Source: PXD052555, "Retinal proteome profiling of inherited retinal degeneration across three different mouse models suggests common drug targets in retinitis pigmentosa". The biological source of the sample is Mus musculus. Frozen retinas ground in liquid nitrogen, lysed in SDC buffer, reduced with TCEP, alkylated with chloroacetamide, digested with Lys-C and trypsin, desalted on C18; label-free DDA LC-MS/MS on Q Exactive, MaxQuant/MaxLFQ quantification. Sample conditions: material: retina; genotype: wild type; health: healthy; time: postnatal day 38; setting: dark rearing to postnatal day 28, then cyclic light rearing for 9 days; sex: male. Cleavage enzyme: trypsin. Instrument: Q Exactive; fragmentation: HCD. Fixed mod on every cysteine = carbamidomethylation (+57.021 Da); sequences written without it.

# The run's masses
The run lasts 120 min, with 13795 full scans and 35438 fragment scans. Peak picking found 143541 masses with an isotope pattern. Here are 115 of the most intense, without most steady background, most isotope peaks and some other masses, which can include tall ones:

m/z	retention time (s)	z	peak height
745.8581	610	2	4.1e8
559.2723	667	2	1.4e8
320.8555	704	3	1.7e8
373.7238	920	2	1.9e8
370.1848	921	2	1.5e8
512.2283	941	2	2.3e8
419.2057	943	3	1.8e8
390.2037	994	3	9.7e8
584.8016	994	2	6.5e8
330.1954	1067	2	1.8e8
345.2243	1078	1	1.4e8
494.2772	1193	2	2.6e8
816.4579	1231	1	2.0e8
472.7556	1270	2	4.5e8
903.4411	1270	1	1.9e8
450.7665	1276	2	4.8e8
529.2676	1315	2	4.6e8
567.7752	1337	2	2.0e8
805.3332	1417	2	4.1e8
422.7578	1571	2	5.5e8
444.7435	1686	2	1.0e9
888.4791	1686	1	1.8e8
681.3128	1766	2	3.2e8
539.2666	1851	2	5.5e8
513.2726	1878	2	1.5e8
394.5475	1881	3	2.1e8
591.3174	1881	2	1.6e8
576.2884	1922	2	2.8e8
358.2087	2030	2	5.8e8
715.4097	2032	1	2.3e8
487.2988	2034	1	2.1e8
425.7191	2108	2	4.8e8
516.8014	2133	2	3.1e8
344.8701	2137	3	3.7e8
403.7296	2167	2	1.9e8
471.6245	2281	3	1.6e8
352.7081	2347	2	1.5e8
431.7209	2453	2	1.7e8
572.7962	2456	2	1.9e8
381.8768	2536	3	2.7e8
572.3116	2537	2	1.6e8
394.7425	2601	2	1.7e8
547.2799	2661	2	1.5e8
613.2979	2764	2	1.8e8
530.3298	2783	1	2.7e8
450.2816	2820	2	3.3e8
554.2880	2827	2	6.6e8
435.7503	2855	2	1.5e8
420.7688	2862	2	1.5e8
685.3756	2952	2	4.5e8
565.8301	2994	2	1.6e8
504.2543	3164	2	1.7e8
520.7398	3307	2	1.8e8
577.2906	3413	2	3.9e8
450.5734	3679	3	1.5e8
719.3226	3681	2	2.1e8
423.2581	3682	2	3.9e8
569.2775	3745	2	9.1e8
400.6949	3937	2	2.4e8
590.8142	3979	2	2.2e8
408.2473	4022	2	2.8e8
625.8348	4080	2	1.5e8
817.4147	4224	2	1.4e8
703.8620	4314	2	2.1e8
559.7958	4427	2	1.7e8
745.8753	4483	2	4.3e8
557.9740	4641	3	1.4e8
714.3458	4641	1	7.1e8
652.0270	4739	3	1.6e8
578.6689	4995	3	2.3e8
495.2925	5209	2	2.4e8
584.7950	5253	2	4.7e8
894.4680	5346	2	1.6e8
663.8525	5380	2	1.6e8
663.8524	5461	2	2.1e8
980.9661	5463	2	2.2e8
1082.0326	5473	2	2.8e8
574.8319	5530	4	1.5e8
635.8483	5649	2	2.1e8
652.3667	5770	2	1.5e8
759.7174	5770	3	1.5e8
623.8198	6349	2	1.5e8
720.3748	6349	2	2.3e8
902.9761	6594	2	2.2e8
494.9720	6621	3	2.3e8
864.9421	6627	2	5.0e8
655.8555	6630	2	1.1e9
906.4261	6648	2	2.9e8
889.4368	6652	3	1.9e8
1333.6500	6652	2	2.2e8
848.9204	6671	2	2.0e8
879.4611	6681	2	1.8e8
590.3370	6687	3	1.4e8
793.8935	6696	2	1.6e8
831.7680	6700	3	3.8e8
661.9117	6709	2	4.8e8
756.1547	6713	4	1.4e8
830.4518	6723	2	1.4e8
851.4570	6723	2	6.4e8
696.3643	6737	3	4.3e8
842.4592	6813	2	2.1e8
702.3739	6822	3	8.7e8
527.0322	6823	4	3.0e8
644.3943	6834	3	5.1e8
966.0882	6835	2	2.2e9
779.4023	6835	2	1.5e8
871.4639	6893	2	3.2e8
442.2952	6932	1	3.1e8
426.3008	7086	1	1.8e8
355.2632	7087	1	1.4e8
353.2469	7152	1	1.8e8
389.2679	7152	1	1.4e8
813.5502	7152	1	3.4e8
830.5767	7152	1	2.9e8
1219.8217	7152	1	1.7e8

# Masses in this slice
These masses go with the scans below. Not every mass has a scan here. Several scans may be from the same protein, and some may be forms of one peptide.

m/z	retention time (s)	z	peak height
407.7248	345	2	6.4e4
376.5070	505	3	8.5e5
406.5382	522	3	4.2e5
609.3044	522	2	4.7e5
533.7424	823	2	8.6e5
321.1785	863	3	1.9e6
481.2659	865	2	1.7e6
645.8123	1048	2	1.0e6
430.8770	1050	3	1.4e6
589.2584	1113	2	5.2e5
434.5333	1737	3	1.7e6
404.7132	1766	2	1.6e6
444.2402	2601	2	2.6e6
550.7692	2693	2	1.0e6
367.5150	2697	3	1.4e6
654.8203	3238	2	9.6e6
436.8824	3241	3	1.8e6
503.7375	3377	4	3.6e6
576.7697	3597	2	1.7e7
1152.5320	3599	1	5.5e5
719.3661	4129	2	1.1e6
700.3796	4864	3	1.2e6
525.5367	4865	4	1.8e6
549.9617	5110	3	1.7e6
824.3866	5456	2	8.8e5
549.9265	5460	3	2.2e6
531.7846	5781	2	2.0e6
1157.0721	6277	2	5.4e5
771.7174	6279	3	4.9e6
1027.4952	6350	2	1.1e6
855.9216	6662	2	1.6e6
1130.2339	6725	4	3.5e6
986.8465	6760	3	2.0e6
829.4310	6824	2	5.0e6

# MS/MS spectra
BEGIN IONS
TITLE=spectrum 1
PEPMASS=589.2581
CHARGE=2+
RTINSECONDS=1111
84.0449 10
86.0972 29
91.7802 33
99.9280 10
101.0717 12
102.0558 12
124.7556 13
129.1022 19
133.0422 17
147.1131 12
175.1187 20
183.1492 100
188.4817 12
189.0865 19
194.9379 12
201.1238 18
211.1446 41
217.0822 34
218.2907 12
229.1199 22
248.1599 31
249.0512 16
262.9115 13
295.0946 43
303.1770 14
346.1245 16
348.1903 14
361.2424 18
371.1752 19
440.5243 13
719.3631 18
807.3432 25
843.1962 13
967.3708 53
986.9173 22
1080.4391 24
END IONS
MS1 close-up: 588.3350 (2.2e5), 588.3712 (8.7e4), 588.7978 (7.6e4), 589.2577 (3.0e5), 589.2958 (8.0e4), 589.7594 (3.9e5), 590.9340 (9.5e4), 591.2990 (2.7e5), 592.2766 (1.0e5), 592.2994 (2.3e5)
Likeliest peptide: PLCSQCEAGR, 0.99
From: Voltage-dependent calcium channel subunit alpha-2/delta-2 (Cacna2d2, Q6PHS9)
Fragment assignments: 183.1492 a2 | 967.3708 y8 | 211.1446 b2 | 86.0972 immonium L/I | 807.3432 y7 | 1080.4391 y9 | 175.1187 y1 | 371.1752 b3 | 133.0422 immonium C(cam) | 303.1770 y3 | 102.0558 immonium E | 101.0717 immonium Q | 84.0449 immonium E-H2O

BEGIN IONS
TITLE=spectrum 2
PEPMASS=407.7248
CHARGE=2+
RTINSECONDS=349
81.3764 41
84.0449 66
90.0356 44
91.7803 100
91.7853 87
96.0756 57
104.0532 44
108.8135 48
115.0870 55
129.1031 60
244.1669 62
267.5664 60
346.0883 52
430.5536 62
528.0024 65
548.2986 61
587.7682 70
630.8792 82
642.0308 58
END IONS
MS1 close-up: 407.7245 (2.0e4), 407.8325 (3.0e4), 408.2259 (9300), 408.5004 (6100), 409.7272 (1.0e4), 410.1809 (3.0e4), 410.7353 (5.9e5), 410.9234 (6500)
Likeliest peptide: KQAQDPK, 0.60
From: SAND domain-containing protein (Gmeb1, Q3UYV4), if the peptide is right
Fragment assignments: 84.0449 immonium Q-NH3 | 244.1669 y2 | 129.1031 y1-H2O

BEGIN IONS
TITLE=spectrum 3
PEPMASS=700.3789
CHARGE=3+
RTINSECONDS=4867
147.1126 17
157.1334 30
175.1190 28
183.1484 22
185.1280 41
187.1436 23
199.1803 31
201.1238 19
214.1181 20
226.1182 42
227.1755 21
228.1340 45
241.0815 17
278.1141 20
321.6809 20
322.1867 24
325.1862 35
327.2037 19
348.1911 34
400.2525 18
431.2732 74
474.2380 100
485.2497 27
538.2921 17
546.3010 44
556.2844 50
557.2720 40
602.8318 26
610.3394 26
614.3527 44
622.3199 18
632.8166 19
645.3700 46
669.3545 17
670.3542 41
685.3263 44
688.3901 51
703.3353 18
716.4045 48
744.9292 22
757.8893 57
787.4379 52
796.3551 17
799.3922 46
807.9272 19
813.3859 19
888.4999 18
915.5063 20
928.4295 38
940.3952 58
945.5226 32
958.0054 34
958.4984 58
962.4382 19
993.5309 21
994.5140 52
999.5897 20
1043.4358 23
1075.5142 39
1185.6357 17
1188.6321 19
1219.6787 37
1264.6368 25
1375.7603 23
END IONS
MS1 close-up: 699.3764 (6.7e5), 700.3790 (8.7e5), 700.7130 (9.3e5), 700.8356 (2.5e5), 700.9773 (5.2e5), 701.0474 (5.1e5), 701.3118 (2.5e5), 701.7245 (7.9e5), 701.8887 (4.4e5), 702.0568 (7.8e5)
Likeliest peptide: LASTLVHLGEYQAAVDGARK, 0.99
From: Clathrin heavy chain 1 (Cltc, Q68FD5)
Fragment assignments: 431.2732 y4 | 757.8893 y14²⁺ | 787.4379 y8 | 716.4045 y7 | 645.3700 y6 | 546.3010 y5 | 185.1280 b2 | 958.0054 y18²⁺ | 157.1334 a2 | 1264.6368 y12 | 993.5309 y19²⁺ | 915.5063 y9 | 632.8166 y12²⁺ | 147.1126 y1

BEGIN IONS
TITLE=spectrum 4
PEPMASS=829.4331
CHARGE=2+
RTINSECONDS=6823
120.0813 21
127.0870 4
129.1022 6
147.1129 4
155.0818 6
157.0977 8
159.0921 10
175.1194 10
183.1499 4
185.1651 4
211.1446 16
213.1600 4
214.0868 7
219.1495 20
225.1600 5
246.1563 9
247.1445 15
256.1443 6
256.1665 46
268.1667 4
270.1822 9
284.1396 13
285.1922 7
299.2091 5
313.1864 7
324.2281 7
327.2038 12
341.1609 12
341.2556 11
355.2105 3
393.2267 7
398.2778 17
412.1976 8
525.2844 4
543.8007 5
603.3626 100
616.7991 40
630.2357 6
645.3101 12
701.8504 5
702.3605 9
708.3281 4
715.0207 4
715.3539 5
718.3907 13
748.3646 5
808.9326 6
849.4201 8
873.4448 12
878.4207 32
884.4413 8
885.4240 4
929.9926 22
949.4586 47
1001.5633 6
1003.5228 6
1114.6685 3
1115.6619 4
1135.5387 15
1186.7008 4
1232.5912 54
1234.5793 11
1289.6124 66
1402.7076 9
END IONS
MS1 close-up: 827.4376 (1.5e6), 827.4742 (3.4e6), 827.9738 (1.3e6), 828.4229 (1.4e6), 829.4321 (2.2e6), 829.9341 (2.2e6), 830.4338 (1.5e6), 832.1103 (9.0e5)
Likeliest peptide: VGVLGPWACDPIFAR, 0.99
From: Retinal guanylyl cyclase 1 (Gucy2e, P52785)
Fragment assignments: 603.3626 y5 | 1289.6124 y11 | 1232.5912 y10 | 949.4586 y8 | 256.1665 b3 | 616.7991 y10²⁺ | 878.4207 y7 | 120.0813 immonium F | 211.1446 internal PI | 1135.5387 y9 | 284.1396 internal PW | 718.3907 y6 | 327.2038 internal GVLG | 341.1609 internal GPW | 645.3101 y11²⁺ | 175.1194 y1 | 159.0921 immonium W | 246.1563 y2 | 270.1822 internal GVL | 1402.7076 y12 | 412.1976 internal GPWA | 157.0977 b2 | 393.2267 y3 | 256.1443 internal PW-CO | 129.1022 a2 | 630.2357 internal PWACD | 155.0818 internal GP | 701.8504 y12²⁺ | 185.1651 internal VL-CO | 268.1667 internal LGP | 183.1499 internal PI-CO | 127.0870 internal GP-CO | 213.1600 internal VL

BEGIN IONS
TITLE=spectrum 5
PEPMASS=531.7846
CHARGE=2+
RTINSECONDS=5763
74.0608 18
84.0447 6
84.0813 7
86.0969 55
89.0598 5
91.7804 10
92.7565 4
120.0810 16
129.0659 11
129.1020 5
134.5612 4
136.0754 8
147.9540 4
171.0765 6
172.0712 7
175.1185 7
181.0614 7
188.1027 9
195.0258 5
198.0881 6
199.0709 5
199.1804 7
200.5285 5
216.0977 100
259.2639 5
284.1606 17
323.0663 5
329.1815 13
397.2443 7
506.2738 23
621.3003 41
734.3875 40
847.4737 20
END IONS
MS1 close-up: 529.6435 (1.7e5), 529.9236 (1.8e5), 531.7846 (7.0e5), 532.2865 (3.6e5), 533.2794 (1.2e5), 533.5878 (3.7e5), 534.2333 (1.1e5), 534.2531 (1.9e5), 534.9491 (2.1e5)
Likeliest peptide: TNIIDSMLR, 0.99
From: Retinal guanylyl cyclase 1 (Gucy2e, P52785) (or a close relative)
Fragment assignments: 216.0977 b2 | 86.0969 immonium L/I | 621.3003 y5 | 734.3875 y6 | 506.2738 y4 | 847.4737 y7 | 74.0608 a1 | 329.1815 b3 | 188.1027 a2 | 175.1185 y1 | 198.0881 b2-H2O | 199.0709 b2-NH3

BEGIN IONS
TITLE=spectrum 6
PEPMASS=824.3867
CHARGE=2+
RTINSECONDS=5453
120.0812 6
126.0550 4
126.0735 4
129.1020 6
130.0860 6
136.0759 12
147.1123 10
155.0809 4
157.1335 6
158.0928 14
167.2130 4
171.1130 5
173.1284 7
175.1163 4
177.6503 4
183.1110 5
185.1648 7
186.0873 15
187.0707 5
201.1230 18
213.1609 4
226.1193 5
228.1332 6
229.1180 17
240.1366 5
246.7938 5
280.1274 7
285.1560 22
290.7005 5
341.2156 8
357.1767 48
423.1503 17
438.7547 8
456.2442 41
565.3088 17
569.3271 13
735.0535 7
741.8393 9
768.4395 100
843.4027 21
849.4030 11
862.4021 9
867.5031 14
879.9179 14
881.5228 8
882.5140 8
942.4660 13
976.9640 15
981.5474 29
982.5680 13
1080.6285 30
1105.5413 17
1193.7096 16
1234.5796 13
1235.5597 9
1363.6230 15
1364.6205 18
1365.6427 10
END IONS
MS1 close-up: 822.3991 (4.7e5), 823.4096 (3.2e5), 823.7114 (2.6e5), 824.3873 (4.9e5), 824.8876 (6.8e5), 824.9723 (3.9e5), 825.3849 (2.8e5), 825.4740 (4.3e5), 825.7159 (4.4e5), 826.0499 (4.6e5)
Likeliest peptide: NAVEEYVYDFRDK, 0.99
From: Heat shock 70 kDa protein 4L (Hspa4l, P48722)
Fragment assignments: 285.1560 b3 | 843.4027 y6 | 1364.6205 y10 isotope | 1105.5413 y8 | 565.3088 y4 | 1363.6230 y10 | 186.0873 b2 | 158.0928 a2 | 942.4660 y7 | 1234.5796 y9 | 136.0759 immonium Y | 147.1123 y1 | 129.1020 y1-H2O | 120.0812 immonium F | 130.0860 y1-NH3
Looks chimeric with: DIQVIVNVPPTVQAR/2 at m/z 824.97, with 229.1180 b2 | 357.1767 b3 | 456.2442 b4 | 569.3271 b5 | 768.4395 y7 | 867.5031 y8 | 981.5474 y9

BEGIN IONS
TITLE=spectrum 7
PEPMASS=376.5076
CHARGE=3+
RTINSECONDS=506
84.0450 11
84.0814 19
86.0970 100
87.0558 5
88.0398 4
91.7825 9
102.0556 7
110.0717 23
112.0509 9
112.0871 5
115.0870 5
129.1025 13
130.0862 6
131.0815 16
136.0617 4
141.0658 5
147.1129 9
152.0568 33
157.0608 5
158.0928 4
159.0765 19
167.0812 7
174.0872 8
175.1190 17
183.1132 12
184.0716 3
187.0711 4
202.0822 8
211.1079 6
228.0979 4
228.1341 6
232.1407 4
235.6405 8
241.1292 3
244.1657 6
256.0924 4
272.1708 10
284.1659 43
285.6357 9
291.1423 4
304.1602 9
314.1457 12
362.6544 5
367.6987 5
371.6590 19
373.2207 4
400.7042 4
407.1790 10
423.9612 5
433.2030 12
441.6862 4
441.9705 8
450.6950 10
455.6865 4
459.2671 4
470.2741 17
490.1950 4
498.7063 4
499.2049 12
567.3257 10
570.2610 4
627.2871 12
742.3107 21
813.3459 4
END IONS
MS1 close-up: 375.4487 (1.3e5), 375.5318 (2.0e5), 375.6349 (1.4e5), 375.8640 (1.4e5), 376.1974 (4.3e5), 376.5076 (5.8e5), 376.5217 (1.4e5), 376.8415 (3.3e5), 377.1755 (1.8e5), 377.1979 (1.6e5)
Likeliest peptide: LNSAN(deam)GHEER, 0.99
From: RNA-binding protein 39 (Rbm39, Q8VH51)
Fragment assignments: 86.0970 immonium L/I | 110.0717 immonium H | 742.3107 y6 | 371.6590 y6²⁺ | 159.0765 internal SA | 175.1190 y1 | 131.0815 internal SA-CO | 314.1457 y5²⁺ | 627.2871 y5 | 433.2030 y3 | 499.2049 y9-NH3²⁺ | 84.0450 immonium E-H2O | 450.6950 y8²⁺ | 407.1790 y7²⁺ | 304.1602 y2 | 285.6357 y4²⁺ | 202.0822 internal NS | 174.0872 internal NS-CO | 102.0556 immonium E | 211.1079 b2-NH3 | 228.1341 b2 | 141.0658 internal SA-H2O | 87.0558 immonium N | 112.0871 immonium R-NH3 | 362.6544 y6-H2O²⁺ | 813.3459 y7 | 570.2610 y4 | 441.6862 y8-H2O²⁺ | 187.0711 internal AN(deam) | 498.7063 y9-H2O²⁺ | 158.0928 y1-NH3 | 184.0716 internal NS-H2O

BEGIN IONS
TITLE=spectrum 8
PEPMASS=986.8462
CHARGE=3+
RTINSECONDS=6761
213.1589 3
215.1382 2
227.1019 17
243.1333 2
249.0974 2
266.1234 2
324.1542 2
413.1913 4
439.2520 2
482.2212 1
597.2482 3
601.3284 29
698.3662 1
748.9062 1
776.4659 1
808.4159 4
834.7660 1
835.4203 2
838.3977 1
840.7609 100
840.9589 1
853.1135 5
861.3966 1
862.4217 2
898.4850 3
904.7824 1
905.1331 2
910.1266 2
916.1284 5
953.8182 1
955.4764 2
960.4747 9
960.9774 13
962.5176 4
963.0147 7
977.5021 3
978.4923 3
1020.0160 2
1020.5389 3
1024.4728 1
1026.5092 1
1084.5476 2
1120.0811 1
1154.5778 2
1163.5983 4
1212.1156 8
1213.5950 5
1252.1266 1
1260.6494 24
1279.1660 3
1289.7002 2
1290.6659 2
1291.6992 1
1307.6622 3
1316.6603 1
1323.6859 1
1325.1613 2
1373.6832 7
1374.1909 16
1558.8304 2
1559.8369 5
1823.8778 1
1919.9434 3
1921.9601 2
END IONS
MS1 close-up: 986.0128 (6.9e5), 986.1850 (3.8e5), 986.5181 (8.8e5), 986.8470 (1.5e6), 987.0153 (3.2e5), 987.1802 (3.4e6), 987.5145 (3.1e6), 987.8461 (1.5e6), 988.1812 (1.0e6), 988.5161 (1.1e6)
Likeliest peptide: VLPEPPSAEDQLWTAPELLRDPSLER, 0.90
From: Retinal guanylyl cyclase 1 (Gucy2e, P52785)
Fragment assignments: 601.3284 y5 | 1260.6494 y22²⁺ | 1374.1909 y24²⁺ isotope | 1212.1156 y21²⁺ | 1373.6832 y24²⁺ | 963.0147 y16²⁺ isotope | 916.1284 y24³⁺ | 962.5176 y16²⁺ | 1163.5983 y20²⁺ | 213.1589 b2 | 597.2482 internal PPSAED | 898.4850 y15²⁺ | 1084.5476 y18²⁺ | 1154.5778 y20-H2O²⁺ | 324.1542 internal PEP | 1325.1613 y23²⁺ | 439.2520 b4 | 1020.0160 y17²⁺ | 1120.0811 y19²⁺ | 953.8182 y25³⁺ | 1316.6603 y23-NH3²⁺ | 482.2212 internal PPSAE | 748.9062 y13²⁺ | 1252.1266 y22-NH3²⁺

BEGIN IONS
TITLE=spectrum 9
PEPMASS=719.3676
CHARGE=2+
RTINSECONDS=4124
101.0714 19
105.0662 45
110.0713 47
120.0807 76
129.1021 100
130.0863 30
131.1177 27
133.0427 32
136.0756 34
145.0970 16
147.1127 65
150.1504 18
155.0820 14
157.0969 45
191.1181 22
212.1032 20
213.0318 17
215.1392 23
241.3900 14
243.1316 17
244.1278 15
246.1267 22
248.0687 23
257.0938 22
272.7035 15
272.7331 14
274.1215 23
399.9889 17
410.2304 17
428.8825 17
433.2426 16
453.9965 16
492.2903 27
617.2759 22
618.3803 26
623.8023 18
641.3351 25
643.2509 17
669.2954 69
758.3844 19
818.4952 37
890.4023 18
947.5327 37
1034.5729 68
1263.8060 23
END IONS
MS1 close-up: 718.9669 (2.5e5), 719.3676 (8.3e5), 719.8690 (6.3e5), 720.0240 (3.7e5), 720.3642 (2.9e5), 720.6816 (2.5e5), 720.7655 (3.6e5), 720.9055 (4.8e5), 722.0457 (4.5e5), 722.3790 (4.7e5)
Likeliest peptide: GVSCSEVTASSLIK, 0.99
From: Beta-adducin (Add2, Q9QYB8)
Fragment assignments: 129.1021 a2 | 1034.5729 y10 | 147.1127 y1 | 157.0969 b2 | 818.4952 y8 | 947.5327 y9 | 133.0427 immonium C(cam) | 130.0863 y1-NH3 | 618.3803 y6 | 244.1278 b3

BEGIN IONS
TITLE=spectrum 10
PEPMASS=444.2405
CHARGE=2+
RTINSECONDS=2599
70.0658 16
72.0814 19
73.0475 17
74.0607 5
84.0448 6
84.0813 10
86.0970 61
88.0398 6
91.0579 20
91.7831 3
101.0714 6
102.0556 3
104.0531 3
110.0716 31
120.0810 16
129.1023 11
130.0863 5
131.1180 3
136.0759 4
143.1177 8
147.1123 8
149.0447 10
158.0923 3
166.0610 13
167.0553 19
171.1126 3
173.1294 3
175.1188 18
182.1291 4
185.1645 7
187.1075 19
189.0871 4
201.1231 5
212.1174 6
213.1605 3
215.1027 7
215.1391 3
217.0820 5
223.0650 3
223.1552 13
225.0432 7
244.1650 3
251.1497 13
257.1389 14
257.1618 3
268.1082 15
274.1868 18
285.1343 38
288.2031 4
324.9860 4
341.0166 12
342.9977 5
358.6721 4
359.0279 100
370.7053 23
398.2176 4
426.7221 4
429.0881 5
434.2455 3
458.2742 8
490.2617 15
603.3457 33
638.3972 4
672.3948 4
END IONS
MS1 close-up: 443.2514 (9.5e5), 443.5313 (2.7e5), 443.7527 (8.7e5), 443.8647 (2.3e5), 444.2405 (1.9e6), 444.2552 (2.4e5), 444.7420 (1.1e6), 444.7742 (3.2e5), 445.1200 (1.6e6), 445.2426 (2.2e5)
Likeliest peptide: FHLSEVR, 0.95
From: Gamma-crystallin C (Crygc, Q61597)
Fragment assignments: 86.0970 immonium L/I | 285.1343 b2 | 603.3457 y5 | 110.0716 immonium H | 370.7053 y6²⁺ | 72.0814 immonium V | 274.1868 y2 | 175.1188 y1 | 120.0810 immonium F | 490.2617 y4 | 257.1389 a2 | 84.0448 immonium E-H2O | 398.2176 b3 | 102.0556 immonium E | 158.0923 y1-NH3 | 257.1618 y2-NH3

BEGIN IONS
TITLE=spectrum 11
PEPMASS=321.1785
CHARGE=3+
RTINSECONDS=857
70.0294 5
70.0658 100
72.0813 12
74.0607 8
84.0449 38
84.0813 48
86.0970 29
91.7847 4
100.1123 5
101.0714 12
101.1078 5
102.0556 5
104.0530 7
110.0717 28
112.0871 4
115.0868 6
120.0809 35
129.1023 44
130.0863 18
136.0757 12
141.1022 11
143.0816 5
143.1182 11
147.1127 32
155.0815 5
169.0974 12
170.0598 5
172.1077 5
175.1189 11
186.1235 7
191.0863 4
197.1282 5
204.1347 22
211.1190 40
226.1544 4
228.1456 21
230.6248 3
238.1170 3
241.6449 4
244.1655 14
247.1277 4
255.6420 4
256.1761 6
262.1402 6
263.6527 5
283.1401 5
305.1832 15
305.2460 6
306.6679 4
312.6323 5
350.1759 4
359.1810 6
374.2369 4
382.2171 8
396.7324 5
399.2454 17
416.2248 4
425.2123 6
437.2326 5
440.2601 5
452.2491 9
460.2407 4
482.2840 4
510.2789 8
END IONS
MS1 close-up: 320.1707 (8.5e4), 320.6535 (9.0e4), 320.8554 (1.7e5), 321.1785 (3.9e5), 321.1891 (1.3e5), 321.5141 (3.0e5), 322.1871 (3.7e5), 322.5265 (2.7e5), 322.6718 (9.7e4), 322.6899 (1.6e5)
Likeliest peptide: ARPGQFTGK, 0.99
From: Retinal guanylyl cyclase 1 (Gucy2e, P52785)
Fragment assignments: 70.0658 immonium P | 84.0813 immonium K-NH3 | 129.1023 y1-H2O | 211.1190 b2-NH3 | 84.0449 immonium Q-NH3 | 120.0809 immonium F | 147.1127 y1 | 204.1347 y2 | 228.1456 b2 | 130.0863 y1-NH3 | 305.1832 y3 | 101.0714 immonium Q | 452.2491 y4 | 74.0607 y1²⁺ | 382.2171 b4 | 510.2789 b5 | 186.1235 y2-H2O | 359.1810 y7-NH3²⁺ | 101.1078 immonium K | 155.0815 internal PG | 283.1401 internal PGQ | 437.2326 y8-NH3²⁺ | 112.0871 immonium R-NH3 | 482.2840 a5 | 255.6420 b5²⁺ | 247.1277 b5-NH3²⁺

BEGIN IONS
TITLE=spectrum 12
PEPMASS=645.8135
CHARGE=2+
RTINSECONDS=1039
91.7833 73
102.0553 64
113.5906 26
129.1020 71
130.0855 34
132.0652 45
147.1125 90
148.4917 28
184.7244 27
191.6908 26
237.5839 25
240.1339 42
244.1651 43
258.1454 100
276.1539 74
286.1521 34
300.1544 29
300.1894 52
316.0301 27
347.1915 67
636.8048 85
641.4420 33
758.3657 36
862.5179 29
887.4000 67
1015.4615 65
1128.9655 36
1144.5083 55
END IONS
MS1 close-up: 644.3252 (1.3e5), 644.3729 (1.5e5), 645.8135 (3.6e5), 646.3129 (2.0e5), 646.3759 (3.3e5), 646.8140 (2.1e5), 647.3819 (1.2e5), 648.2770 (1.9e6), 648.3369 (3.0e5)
Likeliest peptide: ERTEELEQEK, 0.99
From: Retinal guanylyl cyclase 1 (Gucy2e, P52785)
Fragment assignments: 258.1454 y2-H2O | 147.1125 y1 | 636.8048 p-H2O²⁺ | 276.1539 y2 | 129.1020 y1-H2O | 887.4000 b7 | 1015.4615 b8 | 102.0553 a1 | 1144.5083 b9 | 758.3657 b6 | 130.0855 y1-NH3 | 286.1521 b2

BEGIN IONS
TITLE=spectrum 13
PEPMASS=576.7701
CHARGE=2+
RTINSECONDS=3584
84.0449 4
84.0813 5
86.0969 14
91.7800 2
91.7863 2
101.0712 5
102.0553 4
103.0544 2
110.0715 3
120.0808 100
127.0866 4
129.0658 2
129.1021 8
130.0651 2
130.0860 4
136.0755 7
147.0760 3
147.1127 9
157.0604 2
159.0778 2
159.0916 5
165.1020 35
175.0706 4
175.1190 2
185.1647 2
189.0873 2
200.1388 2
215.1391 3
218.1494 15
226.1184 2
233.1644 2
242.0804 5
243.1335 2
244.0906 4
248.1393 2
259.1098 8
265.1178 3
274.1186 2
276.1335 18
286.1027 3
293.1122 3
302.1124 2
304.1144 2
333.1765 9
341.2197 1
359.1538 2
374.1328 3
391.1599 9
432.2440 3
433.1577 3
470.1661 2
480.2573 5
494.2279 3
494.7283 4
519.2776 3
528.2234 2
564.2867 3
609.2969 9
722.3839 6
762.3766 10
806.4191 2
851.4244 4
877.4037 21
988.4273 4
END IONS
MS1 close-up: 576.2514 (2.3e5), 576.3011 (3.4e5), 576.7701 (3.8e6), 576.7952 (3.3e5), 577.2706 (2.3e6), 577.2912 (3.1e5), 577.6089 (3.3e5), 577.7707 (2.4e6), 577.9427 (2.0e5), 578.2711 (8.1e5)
Likeliest peptide: FQDWGSVDAK, 0.99
From: Gamma-crystallin C (Crygc, Q61597)
Fragment assignments: 120.0808 immonium F | 877.4037 y8 | 276.1335 b2 | 218.1494 y2 | 762.3766 y7 | 147.1127 y1 | 333.1765 y3 | 391.1599 b3 | 259.1098 b2-NH3 | 129.1021 y1-H2O | 159.0916 immonium W | 84.0813 immonium K-NH3 | 101.0712 immonium Q | 130.0860 y1-NH3 | 244.0906 internal QD | 84.0449 immonium Q-NH3 | 494.7283 y9-H2O²⁺ isotope | 374.1328 b3-NH3 | 494.2279 y9-H2O²⁺ | 432.2440 y4 | 519.2776 y5 | 302.1124 internal DW | 359.1538 internal GSVD | 248.1393 a2 | 274.1186 internal DW-CO | 200.1388 y2-H2O
Looks chimeric with: SSEEIESAFR/2 at m/z 577.77, with 175.0706 b2 | 175.1190 y1 | 304.1144 b3 | 433.1577 b4 | 480.2573 y4 | 609.2969 y5 | 722.3839 y6 | 851.4244 y7

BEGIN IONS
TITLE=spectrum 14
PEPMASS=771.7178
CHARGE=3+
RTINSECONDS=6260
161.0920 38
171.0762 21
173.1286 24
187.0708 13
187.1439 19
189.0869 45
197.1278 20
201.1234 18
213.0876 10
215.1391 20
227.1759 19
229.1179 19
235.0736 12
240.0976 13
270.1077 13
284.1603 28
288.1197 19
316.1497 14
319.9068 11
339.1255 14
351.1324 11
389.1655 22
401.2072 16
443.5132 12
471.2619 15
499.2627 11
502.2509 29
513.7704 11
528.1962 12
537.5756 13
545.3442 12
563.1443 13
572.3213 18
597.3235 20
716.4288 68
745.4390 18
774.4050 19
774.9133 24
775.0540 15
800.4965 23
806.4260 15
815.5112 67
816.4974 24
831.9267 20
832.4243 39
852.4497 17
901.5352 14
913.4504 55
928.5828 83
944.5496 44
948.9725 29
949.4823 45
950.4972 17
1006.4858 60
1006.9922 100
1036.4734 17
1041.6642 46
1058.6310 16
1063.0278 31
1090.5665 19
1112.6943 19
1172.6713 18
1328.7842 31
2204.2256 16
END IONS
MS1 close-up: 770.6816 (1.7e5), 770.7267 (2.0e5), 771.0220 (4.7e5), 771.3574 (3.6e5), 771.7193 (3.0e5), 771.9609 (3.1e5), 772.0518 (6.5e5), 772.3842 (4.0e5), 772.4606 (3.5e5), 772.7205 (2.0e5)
Likeliest peptide: TSIDAYDNFDNISLAQRLEK, 0.90
From: Clathrin heavy chain 1 (Cltc, Q68FD5)
Fragment assignments: 1006.9922 y17²⁺ isotope | 1006.4858 y17²⁺ | 913.4504 y15²⁺ | 949.4823 y16²⁺ isotope | 189.0869 b2 | 944.5496 y8 | 832.4243 y14²⁺ isotope | 161.0920 a2 | 1063.0278 y18²⁺ | 948.9725 y16²⁺ | 284.1603 b3-H2O | 774.9133 y13²⁺ isotope | 171.0762 b2-H2O | 831.9267 y14²⁺ | 774.4050 y13²⁺ | 316.1497 internal SID | 545.3442 y4

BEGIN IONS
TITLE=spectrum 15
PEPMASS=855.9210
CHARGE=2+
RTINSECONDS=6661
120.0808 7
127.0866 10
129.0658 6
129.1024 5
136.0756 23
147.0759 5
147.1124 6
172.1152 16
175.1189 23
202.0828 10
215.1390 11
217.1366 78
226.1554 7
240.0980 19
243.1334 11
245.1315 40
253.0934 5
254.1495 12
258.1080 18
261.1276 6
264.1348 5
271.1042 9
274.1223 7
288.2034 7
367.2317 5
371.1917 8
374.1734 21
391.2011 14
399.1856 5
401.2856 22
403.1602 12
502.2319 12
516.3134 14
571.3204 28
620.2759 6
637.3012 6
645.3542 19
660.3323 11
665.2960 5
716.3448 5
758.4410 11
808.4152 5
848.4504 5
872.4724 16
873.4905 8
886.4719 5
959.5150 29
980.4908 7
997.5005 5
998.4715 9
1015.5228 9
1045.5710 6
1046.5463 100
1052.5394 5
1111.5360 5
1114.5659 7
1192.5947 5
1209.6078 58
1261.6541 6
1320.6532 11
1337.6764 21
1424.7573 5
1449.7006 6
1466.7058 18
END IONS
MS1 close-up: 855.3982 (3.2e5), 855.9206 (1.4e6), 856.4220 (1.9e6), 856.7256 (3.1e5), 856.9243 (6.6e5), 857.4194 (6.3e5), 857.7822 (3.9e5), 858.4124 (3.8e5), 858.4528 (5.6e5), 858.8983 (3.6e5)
Likeliest peptide: MLEQYSSNLEDLIR, 0.99
From: Retinal guanylyl cyclase 1 (Gucy2e, P52785) (or a close relative)
Fragment assignments: 1046.5463 y9 | 217.1366 a2 | 1209.6078 y10 | 245.1315 b2 | 959.5150 y8 | 175.1189 y1 | 136.0756 immonium Y | 401.2856 y3 | 374.1734 b3 | 1337.6764 y11 | 645.3542 y5 | 240.0980 internal EQ-H2O | 258.1080 internal EQ | 1466.7058 y12 | 516.3134 y4 | 502.2319 b4 | 215.1390 internal LE-CO | 660.3323 y11-H2O²⁺ | 758.4410 y6 | 243.1334 internal LE | 1320.6532 y11-NH3 | 202.0828 internal SN | 371.1917 internal LEQ | 288.2034 y2 | 637.3012 a5 | 1192.5947 y10-NH3 | 665.2960 b5

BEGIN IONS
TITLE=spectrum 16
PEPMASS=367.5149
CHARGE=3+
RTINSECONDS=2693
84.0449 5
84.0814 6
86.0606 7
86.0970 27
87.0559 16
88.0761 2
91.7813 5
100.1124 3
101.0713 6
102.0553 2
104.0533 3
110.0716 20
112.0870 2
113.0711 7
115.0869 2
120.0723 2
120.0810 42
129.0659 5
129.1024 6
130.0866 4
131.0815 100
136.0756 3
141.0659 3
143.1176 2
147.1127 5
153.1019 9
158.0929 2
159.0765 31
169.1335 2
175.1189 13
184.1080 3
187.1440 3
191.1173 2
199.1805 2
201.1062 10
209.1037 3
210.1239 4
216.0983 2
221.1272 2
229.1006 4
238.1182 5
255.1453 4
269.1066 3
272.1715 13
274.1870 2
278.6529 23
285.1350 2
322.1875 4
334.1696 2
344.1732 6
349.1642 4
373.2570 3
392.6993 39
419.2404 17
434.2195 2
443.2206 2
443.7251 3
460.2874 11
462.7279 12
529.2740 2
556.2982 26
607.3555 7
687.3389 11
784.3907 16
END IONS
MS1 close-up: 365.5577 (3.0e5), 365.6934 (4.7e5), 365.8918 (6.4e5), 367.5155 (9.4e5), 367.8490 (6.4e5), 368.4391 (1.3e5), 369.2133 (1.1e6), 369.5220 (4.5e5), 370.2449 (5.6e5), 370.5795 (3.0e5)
Likeliest peptide: SAGTPMHFPR, 0.99
From: Retinal guanylyl cyclase 1 (Gucy2e, P52785)
Fragment assignments: 131.0815 a2 | 120.0810 immonium F | 392.6993 y6²⁺ | 159.0765 b2 | 556.2982 y4 | 278.6529 y4²⁺ | 110.0716 immonium H | 419.2404 y3 | 784.3907 y6 | 272.1715 y2 | 175.1189 y1 | 462.7279 y8-H2O²⁺ | 687.3389 y5 | 201.1062 internal PM-CO | 101.0713 internal AG-CO | 344.1732 y5²⁺ | 129.0659 internal AG | 229.1006 internal PM | 255.1453 y2-NH3 | 210.1239 y3²⁺ | 104.0533 immonium M | 269.1066 internal MH | 141.0659 b2-H2O | 285.1350 internal HF | 158.0929 y1-NH3 | 112.0870 immonium R-NH3 | 434.2195 y7-H2O²⁺ | 216.0983 b3 | 443.2206 y7²⁺

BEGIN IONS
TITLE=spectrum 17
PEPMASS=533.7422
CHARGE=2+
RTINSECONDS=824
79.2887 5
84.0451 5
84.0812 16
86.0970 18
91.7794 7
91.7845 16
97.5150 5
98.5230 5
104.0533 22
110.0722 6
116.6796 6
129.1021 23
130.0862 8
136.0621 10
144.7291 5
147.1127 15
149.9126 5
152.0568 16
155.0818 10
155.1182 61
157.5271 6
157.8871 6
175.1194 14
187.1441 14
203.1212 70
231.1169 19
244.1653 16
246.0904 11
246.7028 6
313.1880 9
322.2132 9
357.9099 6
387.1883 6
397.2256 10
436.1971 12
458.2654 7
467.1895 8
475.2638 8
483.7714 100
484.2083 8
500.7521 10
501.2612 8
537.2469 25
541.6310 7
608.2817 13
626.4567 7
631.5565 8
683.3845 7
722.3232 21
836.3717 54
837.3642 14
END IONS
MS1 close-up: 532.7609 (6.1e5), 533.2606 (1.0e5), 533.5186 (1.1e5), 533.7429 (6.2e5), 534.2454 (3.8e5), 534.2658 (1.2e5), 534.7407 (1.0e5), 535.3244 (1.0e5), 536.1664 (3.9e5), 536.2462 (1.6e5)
Likeliest peptide: VMNNATCTR, 0.99
From: Fatty acid-binding protein 5 (Fabp5, Q05816)
Fragment assignments: 203.1212 a2 | 836.3717 y7 | 537.2469 y4 | 104.0533 immonium M | 722.3232 y6 | 231.1169 b2 | 175.1194 y1 | 608.2817 y5 | 436.1971 y3 | 484.2083 y8²⁺

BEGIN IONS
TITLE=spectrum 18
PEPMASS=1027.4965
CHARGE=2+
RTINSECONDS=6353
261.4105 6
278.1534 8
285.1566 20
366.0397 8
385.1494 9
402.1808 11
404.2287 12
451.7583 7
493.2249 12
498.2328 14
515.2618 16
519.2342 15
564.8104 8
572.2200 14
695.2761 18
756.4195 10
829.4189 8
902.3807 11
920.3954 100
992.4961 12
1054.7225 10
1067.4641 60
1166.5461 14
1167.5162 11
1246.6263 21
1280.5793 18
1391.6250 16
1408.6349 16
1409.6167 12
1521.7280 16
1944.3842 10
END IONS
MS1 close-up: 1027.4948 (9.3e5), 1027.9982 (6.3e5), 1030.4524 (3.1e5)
Likeliest peptide: IGNFTIQNVFPQSDGDSSK, 0.99
From: Heat shock 70 kDa protein 4L (Hspa4l, P48722)
Fragment assignments: 920.3954 y9 | 1067.4641 y10 | 285.1566 b3 | 1280.5793 y12 | 695.2761 y7 | 515.2618 b5-H2O | 1391.6250 y13-NH3 | 1408.6349 y13 | 1521.7280 y14 | 1166.5461 y11 | 493.2249 y5 | 902.3807 y9-H2O

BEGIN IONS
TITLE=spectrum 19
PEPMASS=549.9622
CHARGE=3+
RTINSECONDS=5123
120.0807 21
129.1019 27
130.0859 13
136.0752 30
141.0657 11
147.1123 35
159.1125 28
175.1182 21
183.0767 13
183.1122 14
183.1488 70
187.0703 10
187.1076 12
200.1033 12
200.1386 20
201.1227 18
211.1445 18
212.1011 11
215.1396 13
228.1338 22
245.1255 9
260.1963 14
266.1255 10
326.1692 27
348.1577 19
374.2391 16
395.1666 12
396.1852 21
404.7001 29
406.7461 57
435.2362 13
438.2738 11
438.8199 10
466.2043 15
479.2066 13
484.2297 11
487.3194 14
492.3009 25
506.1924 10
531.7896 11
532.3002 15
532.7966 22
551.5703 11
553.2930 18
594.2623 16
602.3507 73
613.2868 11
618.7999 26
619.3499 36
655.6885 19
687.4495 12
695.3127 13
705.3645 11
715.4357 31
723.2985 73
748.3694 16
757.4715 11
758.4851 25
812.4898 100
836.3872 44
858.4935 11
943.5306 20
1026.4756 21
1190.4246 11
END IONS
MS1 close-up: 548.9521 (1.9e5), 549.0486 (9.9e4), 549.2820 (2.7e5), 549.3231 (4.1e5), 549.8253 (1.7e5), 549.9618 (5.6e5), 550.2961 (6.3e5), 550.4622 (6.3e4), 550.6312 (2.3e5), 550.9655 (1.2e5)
Likeliest peptide: AQEHQELPLDLNLK, 0.99
From: Retinal guanylyl cyclase 1 (Gucy2e, P52785)
Fragment assignments: 812.4898 y7 | 602.3507 y5 | 723.2985 b6 | 406.7461 y7²⁺ | 836.3872 b7 | 147.1123 y1 | 715.4357 y6 | 129.1019 y1-H2O | 326.1692 internal PLD | 553.2930 internal PLDLN | 374.2391 y3 | 594.2623 b5 | 466.2043 b4 | 260.1963 y2 | 487.3194 y4 | 130.0859 y1-NH3 | 183.0767 b2-NH3 | 695.3127 a6 | 395.1666 internal QEH | 200.1033 b2

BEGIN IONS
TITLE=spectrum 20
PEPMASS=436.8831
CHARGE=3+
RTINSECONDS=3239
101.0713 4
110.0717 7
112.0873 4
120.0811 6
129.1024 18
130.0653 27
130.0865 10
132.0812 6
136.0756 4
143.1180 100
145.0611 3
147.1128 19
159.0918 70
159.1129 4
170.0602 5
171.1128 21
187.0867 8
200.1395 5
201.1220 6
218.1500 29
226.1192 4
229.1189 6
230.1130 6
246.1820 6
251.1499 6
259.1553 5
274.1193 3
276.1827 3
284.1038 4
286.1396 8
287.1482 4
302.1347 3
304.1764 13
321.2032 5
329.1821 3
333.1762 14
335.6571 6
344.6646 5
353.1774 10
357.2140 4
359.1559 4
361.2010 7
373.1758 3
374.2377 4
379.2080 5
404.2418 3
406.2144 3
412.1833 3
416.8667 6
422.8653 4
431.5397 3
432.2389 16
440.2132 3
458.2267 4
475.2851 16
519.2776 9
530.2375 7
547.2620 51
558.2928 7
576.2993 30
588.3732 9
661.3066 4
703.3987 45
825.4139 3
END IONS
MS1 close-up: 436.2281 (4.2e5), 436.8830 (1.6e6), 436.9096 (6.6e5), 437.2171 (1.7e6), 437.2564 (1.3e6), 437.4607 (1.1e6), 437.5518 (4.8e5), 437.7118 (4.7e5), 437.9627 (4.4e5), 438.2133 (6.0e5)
Compared with scan 13, this peptide measures about 156.10 Da heavier. Shared peaks include that scan's y1, y2, y3 and y5. Shifted by that mass: scan 13's b2 to 432.2389 (b3 here), b3 to 547.2620 (b4 here).
Likeliest peptide: RFQDWGSVDAK, 0.99
From: Gamma-crystallin C (Crygc, Q61597)
Fragment assignments: 159.0918 immonium W | 547.2620 b4 | 576.2993 y6 | 218.1500 y2 | 147.1128 y1 | 129.1024 y1-H2O | 432.2389 b3 | 333.1762 y3 | 304.1764 b2 | 130.0865 y1-NH3 | 519.2776 y5 | 558.2928 y6-H2O | 530.2375 b4-NH3 | 120.0811 immonium F | 201.1220 y2-NH3 | 200.1395 y2-H2O | 287.1482 b2-NH3 | 101.0713 immonium Q | 112.0873 immonium R-NH3 | 359.1559 internal GSVD | 302.1347 internal SVD | 276.1827 a2 | 373.1758 y7-NH3²⁺ | 404.2418 a3 | 145.0611 internal GS
Looks chimeric with: GIDLTQVK/2 at m/z 437.26, with 171.1128 b2 | 246.1820 y2 | 286.1396 b3 | 374.2377 y3 | 475.2851 y4 | 588.3732 y5 | 703.3987 y6

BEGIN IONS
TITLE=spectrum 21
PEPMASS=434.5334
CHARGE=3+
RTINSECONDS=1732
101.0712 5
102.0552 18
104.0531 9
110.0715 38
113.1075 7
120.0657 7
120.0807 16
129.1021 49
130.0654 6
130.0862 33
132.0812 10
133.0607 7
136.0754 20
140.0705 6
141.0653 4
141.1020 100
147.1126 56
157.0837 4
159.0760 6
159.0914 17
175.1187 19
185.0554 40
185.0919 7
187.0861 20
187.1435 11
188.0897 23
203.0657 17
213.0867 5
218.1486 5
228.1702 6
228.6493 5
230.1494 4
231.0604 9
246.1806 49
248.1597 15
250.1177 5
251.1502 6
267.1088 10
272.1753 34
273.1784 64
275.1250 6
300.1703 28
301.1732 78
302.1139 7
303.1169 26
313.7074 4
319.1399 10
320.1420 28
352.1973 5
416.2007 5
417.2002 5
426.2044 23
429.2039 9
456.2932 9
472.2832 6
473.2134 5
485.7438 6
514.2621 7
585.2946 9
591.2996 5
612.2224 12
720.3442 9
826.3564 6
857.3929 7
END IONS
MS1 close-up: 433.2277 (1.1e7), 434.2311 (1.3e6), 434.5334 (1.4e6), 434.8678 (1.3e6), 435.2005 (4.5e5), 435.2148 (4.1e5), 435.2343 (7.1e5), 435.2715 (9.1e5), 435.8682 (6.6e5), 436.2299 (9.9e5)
Likeliest peptide: DDTLHETEDVK, 0.99
From: Cytochrome b-c1 complex subunit 7 (Uqcrb, Q9D855)
Fragment assignments: 147.1126 y1 | 246.1806 y2 | 129.1021 y1-H2O | 110.0715 immonium H | 130.0862 y1-NH3 | 102.0552 immonium E | 203.0657 a2 | 231.0604 b2 | 720.3442 y6 | 429.2039 y7²⁺ | 857.3929 y7 | 228.1702 y2-H2O | 485.7438 y8²⁺ | 352.1973 internal TLH | 591.2996 y5

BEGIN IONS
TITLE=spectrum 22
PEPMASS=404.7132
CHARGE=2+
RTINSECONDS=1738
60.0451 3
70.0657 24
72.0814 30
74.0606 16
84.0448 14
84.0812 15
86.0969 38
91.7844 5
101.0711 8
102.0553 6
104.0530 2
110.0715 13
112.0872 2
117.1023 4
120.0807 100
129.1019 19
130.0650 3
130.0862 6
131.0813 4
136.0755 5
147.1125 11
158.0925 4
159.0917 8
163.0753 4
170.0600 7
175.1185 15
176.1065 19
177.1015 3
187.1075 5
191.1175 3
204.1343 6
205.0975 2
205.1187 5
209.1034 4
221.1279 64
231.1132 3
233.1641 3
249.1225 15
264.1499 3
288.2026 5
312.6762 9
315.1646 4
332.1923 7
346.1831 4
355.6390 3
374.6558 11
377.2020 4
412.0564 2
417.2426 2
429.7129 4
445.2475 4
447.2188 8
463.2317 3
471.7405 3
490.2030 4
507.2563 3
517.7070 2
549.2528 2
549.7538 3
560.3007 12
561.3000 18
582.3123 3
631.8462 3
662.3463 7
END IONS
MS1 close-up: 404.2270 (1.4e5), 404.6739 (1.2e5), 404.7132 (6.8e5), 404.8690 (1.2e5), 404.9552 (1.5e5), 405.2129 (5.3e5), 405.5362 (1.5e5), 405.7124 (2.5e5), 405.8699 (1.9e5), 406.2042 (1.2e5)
Likeliest peptide: TFIDQGK, 0.99
From: GTP:AMP phosphotransferase AK3, mitochondrial (Ak3, Q9WTP7)
Fragment assignments: 120.0807 immonium F | 221.1279 a2 | 86.0969 immonium L/I | 129.1019 y1-H2O | 74.0606 a1 | 249.1225 b2 | 84.0812 immonium K-NH3 | 84.0448 immonium Q-NH3 | 560.3007 y5 | 147.1125 y1 | 447.2188 y4 | 101.0711 immonium Q | 332.1923 y3 | 130.0862 y1-NH3 | 204.1343 y2 | 187.1075 y2-NH3 | 315.1646 y3-NH3 | 231.1132 b2-H2O

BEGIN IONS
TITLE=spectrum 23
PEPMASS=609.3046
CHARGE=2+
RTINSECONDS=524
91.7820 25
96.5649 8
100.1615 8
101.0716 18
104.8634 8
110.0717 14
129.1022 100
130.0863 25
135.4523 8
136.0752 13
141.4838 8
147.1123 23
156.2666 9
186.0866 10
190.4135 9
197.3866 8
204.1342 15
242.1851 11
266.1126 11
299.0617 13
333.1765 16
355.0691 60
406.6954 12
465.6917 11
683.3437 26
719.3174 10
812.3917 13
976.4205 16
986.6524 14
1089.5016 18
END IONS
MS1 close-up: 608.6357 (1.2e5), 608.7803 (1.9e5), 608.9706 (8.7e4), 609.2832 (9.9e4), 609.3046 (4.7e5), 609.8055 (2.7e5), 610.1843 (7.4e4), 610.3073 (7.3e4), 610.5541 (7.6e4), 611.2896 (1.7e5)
Likeliest peptide: KLEQEQEGEK, 0.99
From: Beta-adducin (Add2, Q9QYB8)
Fragment assignments: 129.1022 y1-H2O | 130.0863 y1-NH3 | 147.1123 y1 | 101.0716 immonium Q | 1089.5016 y9 | 333.1765 y3 | 976.4205 y8 | 242.1851 b2 | 719.3174 y6

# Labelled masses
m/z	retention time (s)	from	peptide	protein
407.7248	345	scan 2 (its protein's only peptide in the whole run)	KQAQDPK (uncertain)	Gmeb1, if the peptide is right (rests on one peptide)
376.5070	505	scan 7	LNSAN(deam)GHEER	Rbm39
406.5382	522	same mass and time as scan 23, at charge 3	KLEQEQEGEK	Add2
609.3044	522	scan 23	KLEQEQEGEK	Add2
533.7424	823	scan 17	VMNNATCTR	Fabp5
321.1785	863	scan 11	ARPGQFTGK	Gucy2e
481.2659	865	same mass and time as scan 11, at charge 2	ARPGQFTGK	Gucy2e
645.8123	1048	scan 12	ERTEELEQEK	Gucy2e
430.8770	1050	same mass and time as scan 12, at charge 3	ERTEELEQEK	Gucy2e
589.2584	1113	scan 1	PLCSQCEAGR	Cacna2d2
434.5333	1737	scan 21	DDTLHETEDVK	Uqcrb
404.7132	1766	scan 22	TFIDQGK	Ak3
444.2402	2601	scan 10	FHLSEVR	Crygc
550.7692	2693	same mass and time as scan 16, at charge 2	SAGTPMHFPR	Gucy2e
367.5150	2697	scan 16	SAGTPMHFPR	Gucy2e
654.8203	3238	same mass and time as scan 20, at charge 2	RFQDWGSVDAK	Crygc
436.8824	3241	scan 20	RFQDWGSVDAK	Crygc
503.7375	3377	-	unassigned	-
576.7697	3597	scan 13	FQDWGSVDAK	Crygc
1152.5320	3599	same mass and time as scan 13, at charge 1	FQDWGSVDAK	Crygc
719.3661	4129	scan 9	GVSCSEVTASSLIK	Add2
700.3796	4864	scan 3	LASTLVHLGEYQAAVDGARK	Cltc
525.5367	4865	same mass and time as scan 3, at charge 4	LASTLVHLGEYQAAVDGARK	Cltc
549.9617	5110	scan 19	AQEHQELPLDLNLK	Gucy2e
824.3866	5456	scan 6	NAVEEYVYDFRDK	Hspa4l
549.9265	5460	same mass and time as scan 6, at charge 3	NAVEEYVYDFRDK	Hspa4l
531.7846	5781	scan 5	TNIIDSMLR	Gucy2e (or a close relative)
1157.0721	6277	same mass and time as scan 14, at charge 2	TSIDAYDNFDNISLAQRLEK	Cltc
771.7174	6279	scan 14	TSIDAYDNFDNISLAQRLEK	Cltc
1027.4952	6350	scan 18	IGNFTIQNVFPQSDGDSSK	Hspa4l
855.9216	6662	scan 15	MLEQYSSNLEDLIR	Gucy2e (or a close relative)
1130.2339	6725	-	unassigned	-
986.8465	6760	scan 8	VLPEPPSAEDQLWTAPELLRDPSLER	Gucy2e
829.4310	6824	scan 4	VGVLGPWACDPIFAR	Gucy2e

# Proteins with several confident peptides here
- Scans 3 and 14: 2 peptides of Clathrin heavy chain 1 (Cltc, Q68FD5). These scans cover residues 1227-1246 and 1482-1501 of its 1675 residues.
- Scans 4, 5, 8, 11, 12, 15, 16 and 19: 8 peptides of Retinal guanylyl cyclase 1 (Gucy2e, P52785). These scans cover residues 59-73, 331-344, 432-441, 699-724, 817-849 and 1100-1108 of its 1108 residues. 2 of the peptides could also come from a close relative.
- Scans 6 and 18: 2 peptides of Heat shock 70 kDa protein 4L (Hspa4l, P48722). These scans cover residues 459-477 and 622-634 of its 838 residues.
- Scans 9 and 23: 2 peptides of Beta-adducin (Add2, Q9QYB8). These scans cover residues 174-187 and 576-585 of its 725 residues.
- Scans 10, 13 and 20: 3 peptides of Gamma-crystallin C (Crygc, Q61597). These scans cover residues 116-122 and 153-163 of its 174 residues.